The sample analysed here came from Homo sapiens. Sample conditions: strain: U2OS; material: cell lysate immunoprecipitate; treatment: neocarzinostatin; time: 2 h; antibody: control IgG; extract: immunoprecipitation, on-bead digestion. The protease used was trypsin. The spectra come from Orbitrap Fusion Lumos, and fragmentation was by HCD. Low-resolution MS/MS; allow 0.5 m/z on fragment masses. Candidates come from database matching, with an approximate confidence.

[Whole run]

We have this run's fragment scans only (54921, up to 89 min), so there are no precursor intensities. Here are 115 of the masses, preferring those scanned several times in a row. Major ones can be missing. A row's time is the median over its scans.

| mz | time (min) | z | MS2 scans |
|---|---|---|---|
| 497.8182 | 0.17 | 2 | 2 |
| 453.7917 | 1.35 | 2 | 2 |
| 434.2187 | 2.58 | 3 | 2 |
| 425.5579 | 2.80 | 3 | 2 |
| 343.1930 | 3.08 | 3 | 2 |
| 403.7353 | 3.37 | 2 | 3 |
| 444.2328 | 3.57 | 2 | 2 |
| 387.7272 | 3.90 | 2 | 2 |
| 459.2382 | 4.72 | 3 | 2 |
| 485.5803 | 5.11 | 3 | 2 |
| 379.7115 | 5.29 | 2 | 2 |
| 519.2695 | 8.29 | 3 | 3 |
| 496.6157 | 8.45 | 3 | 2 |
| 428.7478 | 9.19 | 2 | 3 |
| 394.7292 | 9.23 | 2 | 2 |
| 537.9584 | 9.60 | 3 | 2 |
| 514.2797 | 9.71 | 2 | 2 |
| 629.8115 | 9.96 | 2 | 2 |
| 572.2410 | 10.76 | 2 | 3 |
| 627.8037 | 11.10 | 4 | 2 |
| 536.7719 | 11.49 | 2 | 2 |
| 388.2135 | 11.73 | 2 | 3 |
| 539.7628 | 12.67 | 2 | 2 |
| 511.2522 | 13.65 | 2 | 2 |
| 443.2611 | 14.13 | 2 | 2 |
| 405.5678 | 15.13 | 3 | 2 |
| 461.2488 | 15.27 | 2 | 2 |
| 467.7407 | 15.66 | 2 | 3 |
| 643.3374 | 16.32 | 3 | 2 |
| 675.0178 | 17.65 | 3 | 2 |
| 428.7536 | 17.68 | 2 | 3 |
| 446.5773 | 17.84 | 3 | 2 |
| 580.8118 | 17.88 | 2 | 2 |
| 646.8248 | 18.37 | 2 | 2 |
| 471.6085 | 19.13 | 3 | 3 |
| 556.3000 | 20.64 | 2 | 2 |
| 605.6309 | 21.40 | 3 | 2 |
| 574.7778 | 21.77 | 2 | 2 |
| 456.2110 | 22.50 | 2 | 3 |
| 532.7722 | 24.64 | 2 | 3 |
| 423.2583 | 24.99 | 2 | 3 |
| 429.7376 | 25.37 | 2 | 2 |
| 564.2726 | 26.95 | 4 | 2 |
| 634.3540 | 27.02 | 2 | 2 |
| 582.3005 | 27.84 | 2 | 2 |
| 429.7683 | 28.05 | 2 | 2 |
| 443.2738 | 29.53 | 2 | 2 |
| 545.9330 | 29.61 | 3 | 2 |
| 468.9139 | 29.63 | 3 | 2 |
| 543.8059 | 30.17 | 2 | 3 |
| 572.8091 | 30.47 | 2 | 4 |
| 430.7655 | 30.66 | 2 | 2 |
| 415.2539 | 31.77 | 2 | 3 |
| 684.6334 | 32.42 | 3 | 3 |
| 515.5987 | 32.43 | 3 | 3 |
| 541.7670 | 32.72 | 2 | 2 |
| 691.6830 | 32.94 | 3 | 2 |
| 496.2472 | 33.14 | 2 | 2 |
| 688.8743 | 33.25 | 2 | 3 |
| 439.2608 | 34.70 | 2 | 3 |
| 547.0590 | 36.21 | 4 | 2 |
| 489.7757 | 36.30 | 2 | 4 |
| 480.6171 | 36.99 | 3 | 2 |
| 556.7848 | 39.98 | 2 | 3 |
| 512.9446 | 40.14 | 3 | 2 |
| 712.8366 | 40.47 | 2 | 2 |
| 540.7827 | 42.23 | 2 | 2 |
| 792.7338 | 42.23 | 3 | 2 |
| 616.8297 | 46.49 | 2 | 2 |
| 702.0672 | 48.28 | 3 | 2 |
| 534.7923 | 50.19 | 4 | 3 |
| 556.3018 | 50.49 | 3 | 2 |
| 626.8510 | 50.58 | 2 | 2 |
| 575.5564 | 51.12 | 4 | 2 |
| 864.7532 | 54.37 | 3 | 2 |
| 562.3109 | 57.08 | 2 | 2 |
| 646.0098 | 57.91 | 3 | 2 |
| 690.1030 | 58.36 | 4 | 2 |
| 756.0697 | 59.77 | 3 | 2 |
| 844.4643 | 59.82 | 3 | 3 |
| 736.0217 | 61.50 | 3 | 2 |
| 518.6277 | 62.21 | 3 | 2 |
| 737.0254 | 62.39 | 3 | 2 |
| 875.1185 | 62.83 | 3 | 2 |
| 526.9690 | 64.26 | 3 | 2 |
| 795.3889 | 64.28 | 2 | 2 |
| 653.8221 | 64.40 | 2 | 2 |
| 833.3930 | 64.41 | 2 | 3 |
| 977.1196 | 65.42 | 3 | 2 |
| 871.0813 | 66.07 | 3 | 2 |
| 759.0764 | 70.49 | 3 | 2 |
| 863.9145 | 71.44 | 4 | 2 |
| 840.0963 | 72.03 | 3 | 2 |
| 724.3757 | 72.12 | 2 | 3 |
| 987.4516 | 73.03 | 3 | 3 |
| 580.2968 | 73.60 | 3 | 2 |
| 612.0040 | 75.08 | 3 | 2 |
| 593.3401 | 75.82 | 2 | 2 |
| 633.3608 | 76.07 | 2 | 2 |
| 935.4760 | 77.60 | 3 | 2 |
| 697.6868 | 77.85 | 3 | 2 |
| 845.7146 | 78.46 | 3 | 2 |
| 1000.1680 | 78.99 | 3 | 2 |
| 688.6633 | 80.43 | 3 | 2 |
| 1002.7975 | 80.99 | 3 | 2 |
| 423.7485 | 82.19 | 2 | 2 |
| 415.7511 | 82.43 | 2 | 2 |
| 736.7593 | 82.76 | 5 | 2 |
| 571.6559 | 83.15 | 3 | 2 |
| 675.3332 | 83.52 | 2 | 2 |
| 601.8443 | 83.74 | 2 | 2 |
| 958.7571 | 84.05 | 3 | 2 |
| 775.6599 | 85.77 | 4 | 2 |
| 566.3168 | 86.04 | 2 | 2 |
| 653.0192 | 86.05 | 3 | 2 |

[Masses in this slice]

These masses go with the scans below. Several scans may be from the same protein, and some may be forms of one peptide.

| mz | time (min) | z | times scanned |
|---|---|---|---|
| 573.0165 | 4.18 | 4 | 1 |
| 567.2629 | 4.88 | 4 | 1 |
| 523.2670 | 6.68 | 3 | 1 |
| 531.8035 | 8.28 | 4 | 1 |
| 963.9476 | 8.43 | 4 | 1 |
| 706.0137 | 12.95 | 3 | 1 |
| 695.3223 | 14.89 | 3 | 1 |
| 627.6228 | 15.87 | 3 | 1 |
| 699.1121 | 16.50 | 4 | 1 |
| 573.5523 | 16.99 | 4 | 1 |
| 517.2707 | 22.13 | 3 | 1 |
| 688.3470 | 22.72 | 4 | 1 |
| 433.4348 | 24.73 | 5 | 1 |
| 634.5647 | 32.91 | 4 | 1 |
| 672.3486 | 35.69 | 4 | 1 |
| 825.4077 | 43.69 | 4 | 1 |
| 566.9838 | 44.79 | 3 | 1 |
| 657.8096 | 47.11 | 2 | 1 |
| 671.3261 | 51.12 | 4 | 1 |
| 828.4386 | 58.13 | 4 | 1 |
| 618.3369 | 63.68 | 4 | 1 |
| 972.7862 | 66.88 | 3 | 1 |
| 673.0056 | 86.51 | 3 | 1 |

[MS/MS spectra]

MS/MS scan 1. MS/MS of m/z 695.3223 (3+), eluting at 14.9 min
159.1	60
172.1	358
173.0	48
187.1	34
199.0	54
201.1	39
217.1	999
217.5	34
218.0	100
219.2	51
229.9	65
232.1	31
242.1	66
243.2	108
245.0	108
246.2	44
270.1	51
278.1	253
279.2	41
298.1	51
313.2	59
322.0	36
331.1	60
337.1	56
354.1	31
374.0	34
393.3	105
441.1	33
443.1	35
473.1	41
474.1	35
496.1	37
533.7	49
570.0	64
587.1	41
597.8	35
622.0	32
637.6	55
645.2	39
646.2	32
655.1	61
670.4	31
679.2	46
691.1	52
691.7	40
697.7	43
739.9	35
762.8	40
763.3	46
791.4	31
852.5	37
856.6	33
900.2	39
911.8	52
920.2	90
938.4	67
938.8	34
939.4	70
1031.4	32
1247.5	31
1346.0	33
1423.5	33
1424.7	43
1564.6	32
ID: MIESVTDNQKSTEEVDMK
Certainty: high
Peaks accounted for: y2 at 278.1; y3 at 393.3; y8 at 938.4; y9 2+ at 533.7; y10 2+ at 597.8; y12 at 1423.5; y13 2+ at 762.8; b2 at 245.0; b3 at 374.0; b4-H2O at 443.1; a2 at 217.1; y16 2+ or y8-H2O at 920.2

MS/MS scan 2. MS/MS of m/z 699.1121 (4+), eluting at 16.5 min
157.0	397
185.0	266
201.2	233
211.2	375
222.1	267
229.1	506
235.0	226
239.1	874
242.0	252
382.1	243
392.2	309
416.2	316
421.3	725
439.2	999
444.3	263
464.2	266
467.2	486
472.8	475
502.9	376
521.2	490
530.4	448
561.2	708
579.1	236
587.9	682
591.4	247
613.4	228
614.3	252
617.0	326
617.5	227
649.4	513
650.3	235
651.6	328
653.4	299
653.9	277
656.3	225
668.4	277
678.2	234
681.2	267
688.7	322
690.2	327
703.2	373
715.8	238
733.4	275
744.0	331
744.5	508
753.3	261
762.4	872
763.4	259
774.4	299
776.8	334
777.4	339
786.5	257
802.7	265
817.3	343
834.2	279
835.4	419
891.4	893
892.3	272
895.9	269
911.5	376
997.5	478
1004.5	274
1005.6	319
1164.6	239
ID: IDTHPSPSHSSTVKDSLIELKESSAK
Certainty: high
Peaks accounted for: y4 at 392.2; y5 at 521.2; y6 at 649.4; y7 at 762.4; y8 at 891.4; y9 at 1004.5; y9 2+ at 502.9; y14 2+ at 774.4; y16 3+ at 579.1; y17 2+ at 911.5; y18 3+ at 653.9; y21 3+ at 744.0; y22 2+ at 1164.6; y22 3+ at 776.8; b2 at 229.1; b4 at 467.2; b8 at 835.4; b10 2+ at 530.4; b17 2+ at 895.9; b19 3+ at 678.2; b8-H2O at 817.3; b15-H2O 2+ at 786.5; a2 or y2-NH3 at 201.2; y6 isotope at 650.3; y7 isotope at 763.4; y8 isotope at 892.3

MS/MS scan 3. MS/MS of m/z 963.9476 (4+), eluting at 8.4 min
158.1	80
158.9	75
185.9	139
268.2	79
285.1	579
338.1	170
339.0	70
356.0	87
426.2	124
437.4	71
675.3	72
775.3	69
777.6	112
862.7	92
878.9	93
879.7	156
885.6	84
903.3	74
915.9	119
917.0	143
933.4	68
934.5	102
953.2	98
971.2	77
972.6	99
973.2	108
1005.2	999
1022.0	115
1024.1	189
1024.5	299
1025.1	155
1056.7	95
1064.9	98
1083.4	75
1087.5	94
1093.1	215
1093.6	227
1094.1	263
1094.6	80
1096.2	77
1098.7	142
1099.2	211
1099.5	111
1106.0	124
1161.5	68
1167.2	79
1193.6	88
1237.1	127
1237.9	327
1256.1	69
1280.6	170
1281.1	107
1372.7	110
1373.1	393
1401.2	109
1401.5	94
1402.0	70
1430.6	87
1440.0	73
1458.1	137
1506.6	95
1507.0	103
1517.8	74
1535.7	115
ID: NAVASVQNGPGGGPSSSSIGSASKSDESSTEETDKSRER
Certainty: fairly high
Peaks accounted for: y5 at 675.3; y13 2+ at 777.6; y19 2+ at 1064.9; y22 2+ at 1193.6; y23 2+ at 1237.1; y24 2+ at 1280.6; y26 2+ at 1373.1; y27 2+ at 1401.2; y27 3+ at 934.5; y29 2+ at 1458.1; y29 3+ at 972.6; y30 2+ at 1507.0; y30 3+ at 1005.2; y31 3+ at 1024.1; b2 at 185.9; b3 at 285.1; b4 at 356.0; b25 2+ at 1093.1; b3-NH3 at 268.2; b5-NH3 at 426.2; a12 at 1024.5; a2 or y1-NH3 at 158.1; b4-H2O or y5 2+ at 338.1; y13-H2O or y31 2+ at 1535.7

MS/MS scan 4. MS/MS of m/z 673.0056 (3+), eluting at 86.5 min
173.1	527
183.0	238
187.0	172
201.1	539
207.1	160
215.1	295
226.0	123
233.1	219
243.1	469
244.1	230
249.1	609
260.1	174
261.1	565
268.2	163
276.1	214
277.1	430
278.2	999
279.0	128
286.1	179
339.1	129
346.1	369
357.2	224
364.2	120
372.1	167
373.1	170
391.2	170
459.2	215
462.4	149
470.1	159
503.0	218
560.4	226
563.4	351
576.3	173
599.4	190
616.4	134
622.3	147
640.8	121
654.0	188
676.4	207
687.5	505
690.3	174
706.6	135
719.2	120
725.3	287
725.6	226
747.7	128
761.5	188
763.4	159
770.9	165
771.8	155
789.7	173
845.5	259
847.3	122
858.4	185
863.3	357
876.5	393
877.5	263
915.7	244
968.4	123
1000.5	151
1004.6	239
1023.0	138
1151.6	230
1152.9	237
ID: EAYLEMEFKEAITAIMK
Certainty: high
Peaks accounted for: y2 at 278.2; y3 at 391.2; y5 at 563.4; y6 at 676.4; y8 at 876.5; y9 at 1004.6; y9 2+ at 503.0; y10 at 1151.6; y10 2+ at 576.3; y11 2+ at 640.8; y12 2+ at 706.6; y13 2+ at 770.9; b2 at 201.1; b3 at 364.2; y2-H2O at 260.1; b3-H2O at 346.1; b4-H2O at 459.2; a2 at 173.1; y8 isotope at 877.5

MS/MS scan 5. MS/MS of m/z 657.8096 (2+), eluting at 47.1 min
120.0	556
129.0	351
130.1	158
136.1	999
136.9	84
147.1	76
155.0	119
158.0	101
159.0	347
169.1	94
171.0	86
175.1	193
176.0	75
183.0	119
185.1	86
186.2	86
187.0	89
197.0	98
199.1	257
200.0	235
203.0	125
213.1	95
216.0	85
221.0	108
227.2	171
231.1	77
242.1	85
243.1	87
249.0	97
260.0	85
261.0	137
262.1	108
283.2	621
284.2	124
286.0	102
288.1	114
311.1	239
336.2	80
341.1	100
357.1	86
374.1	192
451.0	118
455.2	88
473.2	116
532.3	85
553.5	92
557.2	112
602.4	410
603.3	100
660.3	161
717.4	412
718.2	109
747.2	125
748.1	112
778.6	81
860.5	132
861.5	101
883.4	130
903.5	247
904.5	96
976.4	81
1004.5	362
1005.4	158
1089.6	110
ID: YFTWDEVAQR
Certainty: high
Peaks accounted for: y1 at 175.1; y3 at 374.1; y4 at 473.2; y5 at 602.4; y6 at 717.4; y7 at 903.5; y8 at 1004.5; b2 at 311.1; y4-H2O at 455.2; a2 at 283.2; Imm-F at 120.0; Imm-W at 159.0; y5 isotope at 603.3; y6 isotope at 718.2; y7 isotope at 904.5; y8 isotope at 1005.4

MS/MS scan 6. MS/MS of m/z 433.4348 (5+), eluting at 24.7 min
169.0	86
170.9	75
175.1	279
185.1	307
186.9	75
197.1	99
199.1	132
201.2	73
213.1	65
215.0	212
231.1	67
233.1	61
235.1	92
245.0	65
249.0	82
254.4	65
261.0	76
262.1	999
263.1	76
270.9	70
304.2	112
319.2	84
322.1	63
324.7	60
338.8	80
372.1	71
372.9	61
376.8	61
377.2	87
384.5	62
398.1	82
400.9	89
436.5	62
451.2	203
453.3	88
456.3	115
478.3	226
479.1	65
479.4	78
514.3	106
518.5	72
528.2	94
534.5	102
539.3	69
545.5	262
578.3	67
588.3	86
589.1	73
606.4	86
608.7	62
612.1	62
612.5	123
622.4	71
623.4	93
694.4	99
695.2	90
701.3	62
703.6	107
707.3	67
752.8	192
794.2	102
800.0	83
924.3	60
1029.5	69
ID: VLEGMEVVRKVESTKTDSR
Certainty: high
Peaks accounted for: y1 at 175.1; y2 at 262.1; y3 at 377.2; y4 at 478.3; y5 at 606.4; y6 at 707.3; y7 at 794.2; y12 2+ at 703.6; y13 2+ at 752.8; y14 3+ at 545.5; b2 at 213.1; y5-H2O at 588.3; y12-H2O 2+ at 694.4; a2 at 185.1

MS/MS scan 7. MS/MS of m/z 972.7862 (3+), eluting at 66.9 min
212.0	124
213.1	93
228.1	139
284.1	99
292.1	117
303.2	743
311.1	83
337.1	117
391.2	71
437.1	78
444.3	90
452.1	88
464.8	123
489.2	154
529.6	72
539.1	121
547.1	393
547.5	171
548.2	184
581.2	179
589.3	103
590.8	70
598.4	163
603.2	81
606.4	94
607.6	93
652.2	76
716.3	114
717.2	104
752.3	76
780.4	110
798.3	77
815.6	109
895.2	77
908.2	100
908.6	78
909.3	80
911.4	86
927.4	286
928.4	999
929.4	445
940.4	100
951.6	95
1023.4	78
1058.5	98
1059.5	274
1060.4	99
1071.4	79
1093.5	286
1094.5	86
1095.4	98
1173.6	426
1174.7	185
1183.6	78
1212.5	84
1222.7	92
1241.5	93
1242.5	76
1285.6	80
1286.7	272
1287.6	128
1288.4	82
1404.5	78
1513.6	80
ID: unidentified

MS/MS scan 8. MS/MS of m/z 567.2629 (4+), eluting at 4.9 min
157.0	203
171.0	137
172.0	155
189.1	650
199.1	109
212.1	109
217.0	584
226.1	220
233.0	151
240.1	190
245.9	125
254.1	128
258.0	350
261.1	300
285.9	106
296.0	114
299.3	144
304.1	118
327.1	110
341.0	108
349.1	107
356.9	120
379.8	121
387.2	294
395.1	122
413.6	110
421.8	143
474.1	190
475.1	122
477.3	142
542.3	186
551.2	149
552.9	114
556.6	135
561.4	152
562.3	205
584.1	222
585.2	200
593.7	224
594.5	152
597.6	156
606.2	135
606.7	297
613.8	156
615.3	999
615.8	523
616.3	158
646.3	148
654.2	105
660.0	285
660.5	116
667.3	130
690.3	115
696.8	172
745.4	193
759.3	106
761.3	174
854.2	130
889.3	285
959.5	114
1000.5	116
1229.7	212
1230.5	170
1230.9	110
ID: SESPC(+57.02)ESPYPNEKDKEKNK
Certainty: high
Peaks accounted for: y2 at 261.1; y5 at 646.3; y6 at 761.3; y7 at 889.3; y10 at 1229.7; y10 2+ at 615.3; y11 2+ at 696.8; y12 2+ at 745.4; b2 at 217.0; b3 at 304.1; y8-H2O at 1000.5; a2 at 189.1; y10 isotope at 1230.5

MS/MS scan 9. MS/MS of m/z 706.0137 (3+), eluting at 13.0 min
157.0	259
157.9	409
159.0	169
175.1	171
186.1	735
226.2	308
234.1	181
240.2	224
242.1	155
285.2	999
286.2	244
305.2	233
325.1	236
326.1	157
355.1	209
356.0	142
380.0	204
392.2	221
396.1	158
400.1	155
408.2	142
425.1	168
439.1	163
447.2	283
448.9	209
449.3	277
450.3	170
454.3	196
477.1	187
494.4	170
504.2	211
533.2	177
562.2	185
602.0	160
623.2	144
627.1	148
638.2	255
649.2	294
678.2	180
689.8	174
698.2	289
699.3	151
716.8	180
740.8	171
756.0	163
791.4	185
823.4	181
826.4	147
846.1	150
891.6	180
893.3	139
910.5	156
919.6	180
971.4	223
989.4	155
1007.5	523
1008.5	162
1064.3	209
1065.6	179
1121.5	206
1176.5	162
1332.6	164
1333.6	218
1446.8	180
Relative to scan 3, the neutral mass is about 1736.74 Da lighter. Shared peaks include that scan's b2 and b3. Moved by the same mass, divided by the ion's charge: that scan's y22 2+ to 325.1 (y7 2+ here), y27 2+ to 533.2 (y12 2+ here).
ID: NAVASVQNGPGGGPSSSSIGSASK
Certainty: high
Peaks accounted for: y2 at 234.1; y3 at 305.2; y4 at 392.2; y5 at 449.3; y6 at 562.2; y7 at 649.2; y7 2+ at 325.1; y9 at 823.4; y10 at 910.5; y11 at 1007.5; y11 2+ at 504.2; y12 at 1064.3; y12 2+ at 533.2; y13 at 1121.5; y16 at 1332.6; y17 at 1446.8; b2 at 186.1; b3 at 285.2; y11-H2O at 989.4; b5-H2O at 425.1; a2 at 157.9; y15 2+ or b15-H2O 2+ at 638.2; y11 isotope at 1008.5

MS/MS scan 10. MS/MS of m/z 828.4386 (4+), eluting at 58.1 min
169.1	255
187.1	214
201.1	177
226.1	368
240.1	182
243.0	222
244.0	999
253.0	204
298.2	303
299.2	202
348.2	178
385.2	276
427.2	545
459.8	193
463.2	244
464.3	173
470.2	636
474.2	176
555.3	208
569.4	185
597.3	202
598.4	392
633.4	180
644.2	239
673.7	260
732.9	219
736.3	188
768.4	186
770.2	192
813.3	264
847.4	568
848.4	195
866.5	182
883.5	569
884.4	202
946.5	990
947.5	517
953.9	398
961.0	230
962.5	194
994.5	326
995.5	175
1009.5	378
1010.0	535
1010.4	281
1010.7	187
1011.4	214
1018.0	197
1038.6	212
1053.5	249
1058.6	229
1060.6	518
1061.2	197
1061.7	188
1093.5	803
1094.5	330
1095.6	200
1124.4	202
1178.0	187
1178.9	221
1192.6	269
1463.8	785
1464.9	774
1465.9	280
ID: LPHDPTADVFVTPAEEKPIEIQWVKPEPK
Certainty: high
Peaks accounted for: y2 at 244.0; y3 2+ at 187.1; y4 at 470.2; y5 at 598.4; y7 at 883.5; y12 at 1463.8; y16 2+ at 961.0; y17 2+ at 1010.0; y17 3+ at 673.7; y18 2+ at 1060.6; b3 at 348.2; b4 at 463.2; b8 at 847.4; b9 at 946.5; b9 2+ at 474.2; b10 at 1093.5; b11 at 1192.6; b11 2+ at 597.3; y2-H2O at 226.1; y7-NH3 at 866.5; y8-NH3 at 994.5; b8 isotope at 848.4; y7 isotope at 884.4; b9 isotope at 947.5; y8-NH3 isotope at 995.5; b10 isotope at 1094.5; y12 isotope at 1464.9

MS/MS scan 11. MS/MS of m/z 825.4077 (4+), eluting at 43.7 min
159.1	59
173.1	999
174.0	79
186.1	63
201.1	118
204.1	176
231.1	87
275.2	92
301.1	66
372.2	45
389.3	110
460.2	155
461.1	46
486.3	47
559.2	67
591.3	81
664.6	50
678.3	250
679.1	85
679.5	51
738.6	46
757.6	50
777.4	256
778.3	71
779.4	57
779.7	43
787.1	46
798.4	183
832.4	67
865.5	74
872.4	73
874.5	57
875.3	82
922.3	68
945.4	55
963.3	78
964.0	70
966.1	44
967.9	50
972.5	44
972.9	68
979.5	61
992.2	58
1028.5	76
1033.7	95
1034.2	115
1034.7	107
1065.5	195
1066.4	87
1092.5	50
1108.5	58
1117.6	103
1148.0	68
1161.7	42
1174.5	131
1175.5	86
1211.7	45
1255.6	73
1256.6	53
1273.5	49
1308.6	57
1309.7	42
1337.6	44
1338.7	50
ID: SIYGERFPDENFKLKHYGPGWVSMANAGK
Certainty: high
Peaks accounted for: y2 at 204.1; y3 at 275.2; y5 at 460.2; y5 2+ at 231.1; y6 at 591.3; y7 at 678.3; y8 at 777.4; y9 at 963.3; y11 2+ at 559.2; y12 at 1174.5; y13 at 1337.6; y27 3+ at 1033.7; b2 at 201.1; b9 at 1065.5; b11 at 1308.6; y4-NH3 at 372.2; y9-H2O at 945.4; a2 at 173.1; y4 or y8 2+ at 389.3; y11 or y20 2+ at 1117.6; Imm-W at 159.1; y5 isotope at 461.1; y7 isotope at 679.1; y8 isotope at 778.3; b9 isotope at 1066.4; y12 isotope at 1175.5; b11 isotope at 1309.7

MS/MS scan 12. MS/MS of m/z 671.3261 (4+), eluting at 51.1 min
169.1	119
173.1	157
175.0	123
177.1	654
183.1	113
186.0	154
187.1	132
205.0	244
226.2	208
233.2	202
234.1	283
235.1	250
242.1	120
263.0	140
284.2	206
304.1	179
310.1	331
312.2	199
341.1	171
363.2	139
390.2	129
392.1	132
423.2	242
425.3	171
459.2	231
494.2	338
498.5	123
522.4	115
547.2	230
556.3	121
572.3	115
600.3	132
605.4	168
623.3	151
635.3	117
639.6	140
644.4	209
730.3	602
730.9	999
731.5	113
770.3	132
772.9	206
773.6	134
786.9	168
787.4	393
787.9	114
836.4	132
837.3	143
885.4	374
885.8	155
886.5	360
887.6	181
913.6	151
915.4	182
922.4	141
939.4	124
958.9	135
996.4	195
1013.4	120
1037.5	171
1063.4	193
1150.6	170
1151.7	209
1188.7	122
ID: TANSHLSNLVLHGDIPQDFEMESK
Certainty: high
Peaks accounted for: y2 at 234.1; y3 at 363.2; y4 at 494.2; y5 at 623.3; y6 at 770.3; y7 at 885.4; y8 at 1013.4; b2 at 173.1; b10 at 1037.5; b11 at 1150.6; b12 2+ at 644.4; b14 2+ at 730.3; b15 2+ at 787.4; b17 3+ at 600.3; y5-H2O at 605.4; y8-NH3 at 996.4; b21-H2O 2+ at 1151.7

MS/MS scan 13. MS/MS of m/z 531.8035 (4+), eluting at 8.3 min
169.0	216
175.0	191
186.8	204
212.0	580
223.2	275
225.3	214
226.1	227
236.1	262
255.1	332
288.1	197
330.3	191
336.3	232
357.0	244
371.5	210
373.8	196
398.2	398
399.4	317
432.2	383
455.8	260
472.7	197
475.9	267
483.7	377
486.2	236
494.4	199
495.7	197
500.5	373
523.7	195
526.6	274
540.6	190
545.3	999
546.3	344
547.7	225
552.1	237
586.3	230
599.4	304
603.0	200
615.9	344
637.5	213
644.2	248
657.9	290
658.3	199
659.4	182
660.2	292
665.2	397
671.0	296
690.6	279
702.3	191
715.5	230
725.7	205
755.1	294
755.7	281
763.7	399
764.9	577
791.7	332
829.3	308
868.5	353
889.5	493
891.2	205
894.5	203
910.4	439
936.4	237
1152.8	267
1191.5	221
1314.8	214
ID: LKDNKPNYKLDHIIKER
Certainty: high
Peaks accounted for: y1 at 175.0; y3 at 432.2; y4 at 545.3; y5 at 658.3; y6 2+ at 398.2; y7 at 910.4; y7 2+ at 455.8; y10 at 1314.8; y10 2+ at 657.9; y12 2+ at 763.7; y13 3+ at 552.1; b3 at 357.0; b4 2+ at 236.1; b5 at 599.4; b11 2+ at 665.2; y4 isotope at 546.3

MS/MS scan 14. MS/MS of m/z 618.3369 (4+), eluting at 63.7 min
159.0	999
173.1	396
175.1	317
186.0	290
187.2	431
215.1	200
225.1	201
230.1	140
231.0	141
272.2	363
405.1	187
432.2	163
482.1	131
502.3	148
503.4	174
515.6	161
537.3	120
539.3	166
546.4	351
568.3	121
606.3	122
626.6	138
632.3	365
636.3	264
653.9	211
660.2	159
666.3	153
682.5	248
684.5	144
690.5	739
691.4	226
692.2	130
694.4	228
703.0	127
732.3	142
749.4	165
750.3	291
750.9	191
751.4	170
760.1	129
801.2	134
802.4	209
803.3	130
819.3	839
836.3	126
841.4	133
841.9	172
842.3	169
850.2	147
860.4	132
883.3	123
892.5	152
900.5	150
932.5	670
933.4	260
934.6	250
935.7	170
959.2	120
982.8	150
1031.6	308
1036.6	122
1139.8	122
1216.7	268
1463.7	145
ID: TAWLDGKHVVFGKVLEGMEVVR
Certainty: high
Peaks accounted for: y1 at 175.1; y3 2+ at 187.2; y4 at 502.3; y6 at 690.5; y7 at 819.3; y8 at 932.5; y9 at 1031.6; y11 at 1216.7; y12 2+ at 682.5; y13 2+ at 732.3; y15 2+ at 850.2; b2 at 173.1; y7-NH3 at 802.4; b8-NH3 at 892.5; b21-H2O 2+ at 1139.8; Imm-W at 159.0; y6 isotope at 691.4; y7-NH3 isotope at 803.3; y8 isotope at 933.4

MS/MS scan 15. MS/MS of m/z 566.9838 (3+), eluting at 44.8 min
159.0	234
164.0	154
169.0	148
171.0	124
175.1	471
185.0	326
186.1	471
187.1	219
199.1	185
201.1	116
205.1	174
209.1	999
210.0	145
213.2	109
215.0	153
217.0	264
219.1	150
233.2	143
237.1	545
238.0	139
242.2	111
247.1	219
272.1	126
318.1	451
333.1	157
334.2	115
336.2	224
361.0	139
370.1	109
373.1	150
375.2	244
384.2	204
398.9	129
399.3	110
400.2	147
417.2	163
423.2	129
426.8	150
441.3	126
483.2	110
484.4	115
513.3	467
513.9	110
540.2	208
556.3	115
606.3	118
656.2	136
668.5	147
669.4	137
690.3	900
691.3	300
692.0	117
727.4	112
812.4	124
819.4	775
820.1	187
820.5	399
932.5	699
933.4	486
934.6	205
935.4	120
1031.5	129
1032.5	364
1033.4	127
Relative to scan 14, the neutral mass is about 771.39 Da lighter. Shared peaks include scan 14's y1, y6, y7, y8 and y9.
ID: HVVFGKVLEGMEVVR
Certainty: high
Peaks accounted for: y1 at 175.1; y3 at 373.1; y6 at 690.3; y7 at 819.4; y8 at 932.5; y9 at 1031.5; b2 at 237.1; b3 at 336.2; b4 at 483.2; b4 2+ at 242.2; b5 at 540.2; b6 at 668.5; b7 2+ at 384.2; b8 2+ at 441.3; b2-H2O at 219.1; b3-H2O at 318.1; b7-H2O 2+ at 375.2; a2 at 209.1; y6 isotope at 691.3; y8 isotope at 933.4

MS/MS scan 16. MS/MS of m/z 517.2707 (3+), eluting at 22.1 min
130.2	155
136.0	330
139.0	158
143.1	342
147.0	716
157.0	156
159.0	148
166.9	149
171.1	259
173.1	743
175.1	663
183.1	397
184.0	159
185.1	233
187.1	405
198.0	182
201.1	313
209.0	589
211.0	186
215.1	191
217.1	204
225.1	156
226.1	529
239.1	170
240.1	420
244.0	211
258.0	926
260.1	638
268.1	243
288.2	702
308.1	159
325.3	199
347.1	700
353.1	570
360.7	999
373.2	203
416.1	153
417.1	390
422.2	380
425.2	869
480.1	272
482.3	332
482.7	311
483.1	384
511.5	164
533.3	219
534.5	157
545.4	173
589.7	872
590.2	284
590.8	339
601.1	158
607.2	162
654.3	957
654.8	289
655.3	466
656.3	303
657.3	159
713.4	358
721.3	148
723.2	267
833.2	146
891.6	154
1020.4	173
ID: NKELTDEFRELR
Certainty: high
Peaks accounted for: y1 at 175.1; y2 at 288.2; y3 at 417.1; y5 2+ at 360.7; y6 2+ at 425.2; y7 2+ at 483.1; y8 2+ at 533.3; y9 2+ at 589.7; y10 2+ at 654.3; y1-H2O at 157.0; b2-H2O at 225.1; a2 at 215.1; precursor-H2O 3+ at 511.5

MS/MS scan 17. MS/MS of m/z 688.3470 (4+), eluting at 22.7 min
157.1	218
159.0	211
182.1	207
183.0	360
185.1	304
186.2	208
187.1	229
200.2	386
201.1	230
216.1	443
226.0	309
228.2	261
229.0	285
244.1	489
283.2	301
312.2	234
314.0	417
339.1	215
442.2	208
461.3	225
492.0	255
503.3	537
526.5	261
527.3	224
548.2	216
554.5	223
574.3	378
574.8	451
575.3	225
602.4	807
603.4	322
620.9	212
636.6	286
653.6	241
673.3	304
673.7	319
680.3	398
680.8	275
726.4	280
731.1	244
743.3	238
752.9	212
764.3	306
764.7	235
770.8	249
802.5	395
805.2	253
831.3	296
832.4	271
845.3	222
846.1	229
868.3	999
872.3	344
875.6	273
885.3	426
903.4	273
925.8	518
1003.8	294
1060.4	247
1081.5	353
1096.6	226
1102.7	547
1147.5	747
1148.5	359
ID: SKNLEDDTLSEC(+57.02)KQVSDKAVSLQR
Certainty: fairly high
Peaks accounted for: y4 at 503.3; y5 at 602.4; y6 at 673.7; y10 at 1102.7; y12 2+ at 680.3; y15 2+ at 868.3; y22 3+ at 846.1; b2 at 216.1; b7 at 802.5; b8 at 903.4; b3-H2O at 312.2; y5 isotope at 603.4

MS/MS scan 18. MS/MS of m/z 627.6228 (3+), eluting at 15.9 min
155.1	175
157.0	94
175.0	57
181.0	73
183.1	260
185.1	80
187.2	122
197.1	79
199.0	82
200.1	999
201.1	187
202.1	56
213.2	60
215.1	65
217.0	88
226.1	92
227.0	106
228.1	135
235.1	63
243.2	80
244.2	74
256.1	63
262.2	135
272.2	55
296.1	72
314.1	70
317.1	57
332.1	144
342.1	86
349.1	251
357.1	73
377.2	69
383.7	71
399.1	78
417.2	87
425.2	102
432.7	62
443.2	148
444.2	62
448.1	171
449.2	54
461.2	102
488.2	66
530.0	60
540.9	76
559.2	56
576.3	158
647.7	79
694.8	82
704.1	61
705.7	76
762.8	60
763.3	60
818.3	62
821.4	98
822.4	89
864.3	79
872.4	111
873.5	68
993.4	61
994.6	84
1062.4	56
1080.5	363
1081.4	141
ID: NLEDDTLSEC(+57.02)KQVSDK
Certainty: high
Peaks accounted for: y2 at 262.2; y3 at 349.1; y4 at 448.1; y5 at 576.3; y7 at 864.3; y7 2+ at 432.7; y8 at 993.4; y9 at 1080.5; y9 2+ at 540.9; y11 2+ at 647.7; y13 2+ at 762.8; b2 at 228.1; b3 at 357.1; y8-H2O 2+ at 488.2; y9-H2O at 1062.4; a2 at 200.1; y3-NH3 or y8 3+ at 332.1; y4 isotope at 449.2; y9 isotope at 1081.4

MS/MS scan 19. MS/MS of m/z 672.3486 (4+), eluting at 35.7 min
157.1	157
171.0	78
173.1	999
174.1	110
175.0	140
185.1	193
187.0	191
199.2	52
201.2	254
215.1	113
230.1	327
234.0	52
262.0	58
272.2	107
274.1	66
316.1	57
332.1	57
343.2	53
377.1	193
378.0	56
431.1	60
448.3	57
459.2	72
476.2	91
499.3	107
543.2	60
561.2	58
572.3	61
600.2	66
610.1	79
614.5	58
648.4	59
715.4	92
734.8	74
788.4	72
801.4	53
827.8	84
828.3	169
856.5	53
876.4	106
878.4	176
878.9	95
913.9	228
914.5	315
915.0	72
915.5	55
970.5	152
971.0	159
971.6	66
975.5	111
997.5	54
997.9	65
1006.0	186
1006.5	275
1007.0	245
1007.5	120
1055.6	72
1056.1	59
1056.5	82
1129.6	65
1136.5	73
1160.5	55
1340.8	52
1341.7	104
ID: TVDNFVALATGEKGFGYKNSKFHR
Certainty: high
Peaks accounted for: y1 at 175.0; y3 at 459.2; y3 2+ at 230.1; y6 at 788.4; y9 at 1136.5; y11 at 1340.8; y12 2+ at 734.8; y14 2+ at 828.3; y15 2+ at 878.4; y16 2+ at 913.9; y17 2+ at 971.0; y18 2+ at 1006.5; y19 2+ at 1055.6; b2 at 201.2; b3 at 316.1; b19 2+ at 1007.0; a2 at 173.1; a6 at 648.4; y1-H2O or y2 2+ at 157.1

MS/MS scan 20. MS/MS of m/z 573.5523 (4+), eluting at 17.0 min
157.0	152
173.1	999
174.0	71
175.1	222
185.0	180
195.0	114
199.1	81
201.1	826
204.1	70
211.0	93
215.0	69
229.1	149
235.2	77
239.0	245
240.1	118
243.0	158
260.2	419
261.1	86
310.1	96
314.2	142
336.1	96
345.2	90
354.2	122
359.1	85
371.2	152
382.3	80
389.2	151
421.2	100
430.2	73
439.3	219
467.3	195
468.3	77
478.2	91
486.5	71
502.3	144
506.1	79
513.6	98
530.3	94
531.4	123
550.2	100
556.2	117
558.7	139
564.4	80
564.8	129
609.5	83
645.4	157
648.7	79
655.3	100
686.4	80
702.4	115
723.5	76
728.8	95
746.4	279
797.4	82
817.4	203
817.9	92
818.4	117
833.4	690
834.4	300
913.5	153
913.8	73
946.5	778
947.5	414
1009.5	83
Compared with scan 2, the neutral mass is about 502.24 Da lighter. Recurring here: that scan's b2, b4 and b10 2+. Moved by the same mass, divided by the ion's charge: that scan's y7 to 260.2 (y2 here), y8 to 389.2 (y3 here), y9 to 502.3 (y4 here), y22 2+ to 913.5 (y17 2+ here).
ID: IDTHPSPSHSSTVKDSLIELK
Certainty: high
Peaks accounted for: y2 at 260.2; y3 at 389.2; y4 at 502.3; y6 at 702.4; y7 at 817.4; y17 2+ at 913.5; b2 at 229.1; b4 at 467.3; b10 2+ at 530.3; b10 3+ at 354.2; y3-H2O at 371.2; b2-H2O at 211.0; a2 at 201.1; a4 at 439.3; y13 2+ or b14-H2O 2+ at 728.8; b4 isotope at 468.3

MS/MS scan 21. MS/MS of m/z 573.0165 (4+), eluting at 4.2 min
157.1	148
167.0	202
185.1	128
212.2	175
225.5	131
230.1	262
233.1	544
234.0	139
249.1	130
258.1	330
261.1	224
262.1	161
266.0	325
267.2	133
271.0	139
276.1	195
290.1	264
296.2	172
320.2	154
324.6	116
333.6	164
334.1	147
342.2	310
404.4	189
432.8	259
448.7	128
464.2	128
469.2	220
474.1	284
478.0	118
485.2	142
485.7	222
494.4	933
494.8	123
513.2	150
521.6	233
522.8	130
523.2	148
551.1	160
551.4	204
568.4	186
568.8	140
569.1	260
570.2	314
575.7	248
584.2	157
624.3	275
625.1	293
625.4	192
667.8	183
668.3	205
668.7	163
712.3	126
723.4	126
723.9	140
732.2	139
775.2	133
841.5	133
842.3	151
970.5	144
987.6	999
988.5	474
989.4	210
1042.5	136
ID: HKSESPC(+57.02)ESPYPNEKDKEK
Certainty: high
Peaks accounted for: y2 at 276.1; y3 at 404.4; y8 at 987.6; y8 2+ at 494.4; y9 2+ at 575.7; y10 2+ at 624.3; y11 2+ at 667.8; y12 2+ at 732.2; b2 at 266.0; b5 at 569.1; b6 2+ at 333.6; b9 at 1042.5; b9 2+ at 521.6; b10 2+ at 570.2; y2-H2O at 258.1; b2-NH3 at 249.1; b4-H2O at 464.2; b5-H2O at 551.1; y8 isotope at 988.5

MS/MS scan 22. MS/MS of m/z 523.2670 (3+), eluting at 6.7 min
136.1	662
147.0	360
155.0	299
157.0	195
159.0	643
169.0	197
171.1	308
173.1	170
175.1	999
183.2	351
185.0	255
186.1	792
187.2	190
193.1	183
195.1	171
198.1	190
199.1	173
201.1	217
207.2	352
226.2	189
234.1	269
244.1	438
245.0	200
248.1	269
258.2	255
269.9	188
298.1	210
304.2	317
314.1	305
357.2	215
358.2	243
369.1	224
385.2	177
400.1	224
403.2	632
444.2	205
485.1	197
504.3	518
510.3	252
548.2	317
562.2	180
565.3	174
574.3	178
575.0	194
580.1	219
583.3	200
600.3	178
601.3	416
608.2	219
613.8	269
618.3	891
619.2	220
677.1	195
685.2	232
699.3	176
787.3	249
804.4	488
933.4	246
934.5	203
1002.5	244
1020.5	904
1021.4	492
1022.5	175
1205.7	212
ID: KAYGKSEWNTVER
Certainty: high
Peaks accounted for: y1 at 175.1; y2 at 304.2; y3 at 403.2; y4 at 504.3; y5 at 618.3; y6 at 804.4; y7 at 933.4; y8 at 1020.5; y9 2+ at 575.0; y10 at 1205.7; y11 2+ at 685.2; b5 at 548.2; b10 2+ at 583.3; y3-H2O at 385.2; y5-H2O at 600.3; y5-NH3 at 601.3; y8-H2O at 1002.5; Imm-Y at 136.1; Imm-W at 159.0; y5 isotope at 619.2; y8 isotope at 1021.4

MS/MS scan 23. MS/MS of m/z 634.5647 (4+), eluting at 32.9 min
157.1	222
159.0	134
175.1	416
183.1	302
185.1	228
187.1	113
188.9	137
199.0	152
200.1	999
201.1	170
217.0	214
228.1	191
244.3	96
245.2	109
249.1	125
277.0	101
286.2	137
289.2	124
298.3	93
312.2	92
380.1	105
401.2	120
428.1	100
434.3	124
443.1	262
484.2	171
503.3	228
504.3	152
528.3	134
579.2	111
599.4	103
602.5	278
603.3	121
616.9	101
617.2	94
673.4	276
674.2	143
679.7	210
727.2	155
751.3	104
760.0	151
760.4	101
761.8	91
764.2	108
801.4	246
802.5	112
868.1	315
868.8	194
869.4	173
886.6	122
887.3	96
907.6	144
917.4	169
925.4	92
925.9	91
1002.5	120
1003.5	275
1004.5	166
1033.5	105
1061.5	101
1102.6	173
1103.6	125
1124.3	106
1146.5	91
Against scan 17, the neutral mass is about 215.13 Da lighter. The peaks in common include scan 17's y4, y5, y6 and y10.
ID: NLEDDTLSEC(+57.02)KQVSDKAVSLQR
Certainty: high
Peaks accounted for: y1 at 175.1; y4 at 503.3; y5 at 602.5; y6 at 673.4; y9 at 1003.5; y10 at 1102.6; y13 2+ at 760.0; b2 at 228.1; b7 at 801.4; y1-H2O at 157.1; y2-NH3 at 286.2; a2 at 200.1; y7 2+ or b7 2+ at 401.2; y15 2+ or b15 2+ at 868.1; y5 isotope at 603.3; b7 isotope at 802.5; y9 isotope at 1004.5; y10 isotope at 1103.6

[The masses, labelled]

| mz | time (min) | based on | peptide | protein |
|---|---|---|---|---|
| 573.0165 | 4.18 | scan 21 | HKSESPC(+57.02)ESPYPNEKDKEK | THOC2 |
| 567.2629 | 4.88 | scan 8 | SESPC(+57.02)ESPYPNEKDKEKNK | THOC2 |
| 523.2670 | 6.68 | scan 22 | KAYGKSEWNTVER | PES1 |
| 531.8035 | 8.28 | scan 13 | LKDNKPNYKLDHIIKER | PES1 |
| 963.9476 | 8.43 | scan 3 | NAVASVQNGPGGGPSSSSIGSASKSDESSTEETDKSRER | THOC2 |
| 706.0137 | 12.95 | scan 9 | NAVASVQNGPGGGPSSSSIGSASK | THOC2 |
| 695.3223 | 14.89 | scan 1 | MIESVTDNQKSTEEVDMK | USP16 |
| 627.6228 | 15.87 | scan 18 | NLEDDTLSEC(+57.02)KQVSDK | ZNF638 |
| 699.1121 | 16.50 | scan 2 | IDTHPSPSHSSTVKDSLIELKESSAK | THOC2 |
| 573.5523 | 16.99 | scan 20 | IDTHPSPSHSSTVKDSLIELK | THOC2 |
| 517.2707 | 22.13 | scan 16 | NKELTDEFRELR | FADS1 |
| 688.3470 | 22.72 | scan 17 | SKNLEDDTLSEC(+57.02)KQVSDKAVSLQR | ZNF638 |
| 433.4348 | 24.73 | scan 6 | VLEGMEVVRKVESTKTDSR | PPIB |
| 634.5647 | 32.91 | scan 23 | NLEDDTLSEC(+57.02)KQVSDKAVSLQR | ZNF638 |
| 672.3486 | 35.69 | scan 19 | TVDNFVALATGEKGFGYKNSKFHR | PPIB |
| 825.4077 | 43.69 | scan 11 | SIYGERFPDENFKLKHYGPGWVSMANAGK | PPIB |
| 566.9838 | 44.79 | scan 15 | HVVFGKVLEGMEVVR | PPIB |
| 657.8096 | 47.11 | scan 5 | YFTWDEVAQR | FADS1 |
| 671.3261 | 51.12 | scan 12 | TANSHLSNLVLHGDIPQDFEMESK | USP16 |
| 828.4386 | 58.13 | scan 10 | LPHDPTADVFVTPAEEKPIEIQWVKPEPK | BRIX1 |
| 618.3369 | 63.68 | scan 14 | TAWLDGKHVVFGKVLEGMEVVR | PPIB |
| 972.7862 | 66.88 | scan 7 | no label | - |
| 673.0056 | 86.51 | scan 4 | EAYLEMEFKEAITAIMK | ZNF638 |

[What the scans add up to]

- Scans 1 and 12: 2 peptides of Ubiquitin carboxyl-terminal hydrolase 16 (USP16, Q9Y5T5). These scans cover residues 521-538 and 767-790 of its 823 residues.
- Scans 2, 3, 8, 9, 20 and 21: 6 peptides of THO complex subunit 2 (THOC2, Q8NI27). These scans cover residues 1195-1233, 1412-1437 and 1512-1532 of its 1593 residues.
- Scans 4, 17, 18 and 23: 4 peptides of Zinc finger protein 638 (ZNF638, Q14966). These scans cover residues 641-664 and 714-730 of its 1978 residues.
- Scans 5 and 16: 2 peptides of Acyl-CoA (8-3)-desaturase (FADS1, O60427). These scans cover residues 19-28 and 105-116 of its 444 residues.
- Scans 6, 11, 14, 15 and 19: 5 peptides of Peptidyl-prolyl cis-trans isomerase B (PPIB, P23284). These scans cover residues 72-95, 117-145 and 159-190 of its 216 residues.
- Scans 13 and 22: 2 peptides of Pescadillo homolog (PES1, O00541). These scans cover residues 94-123 of its 588 residues.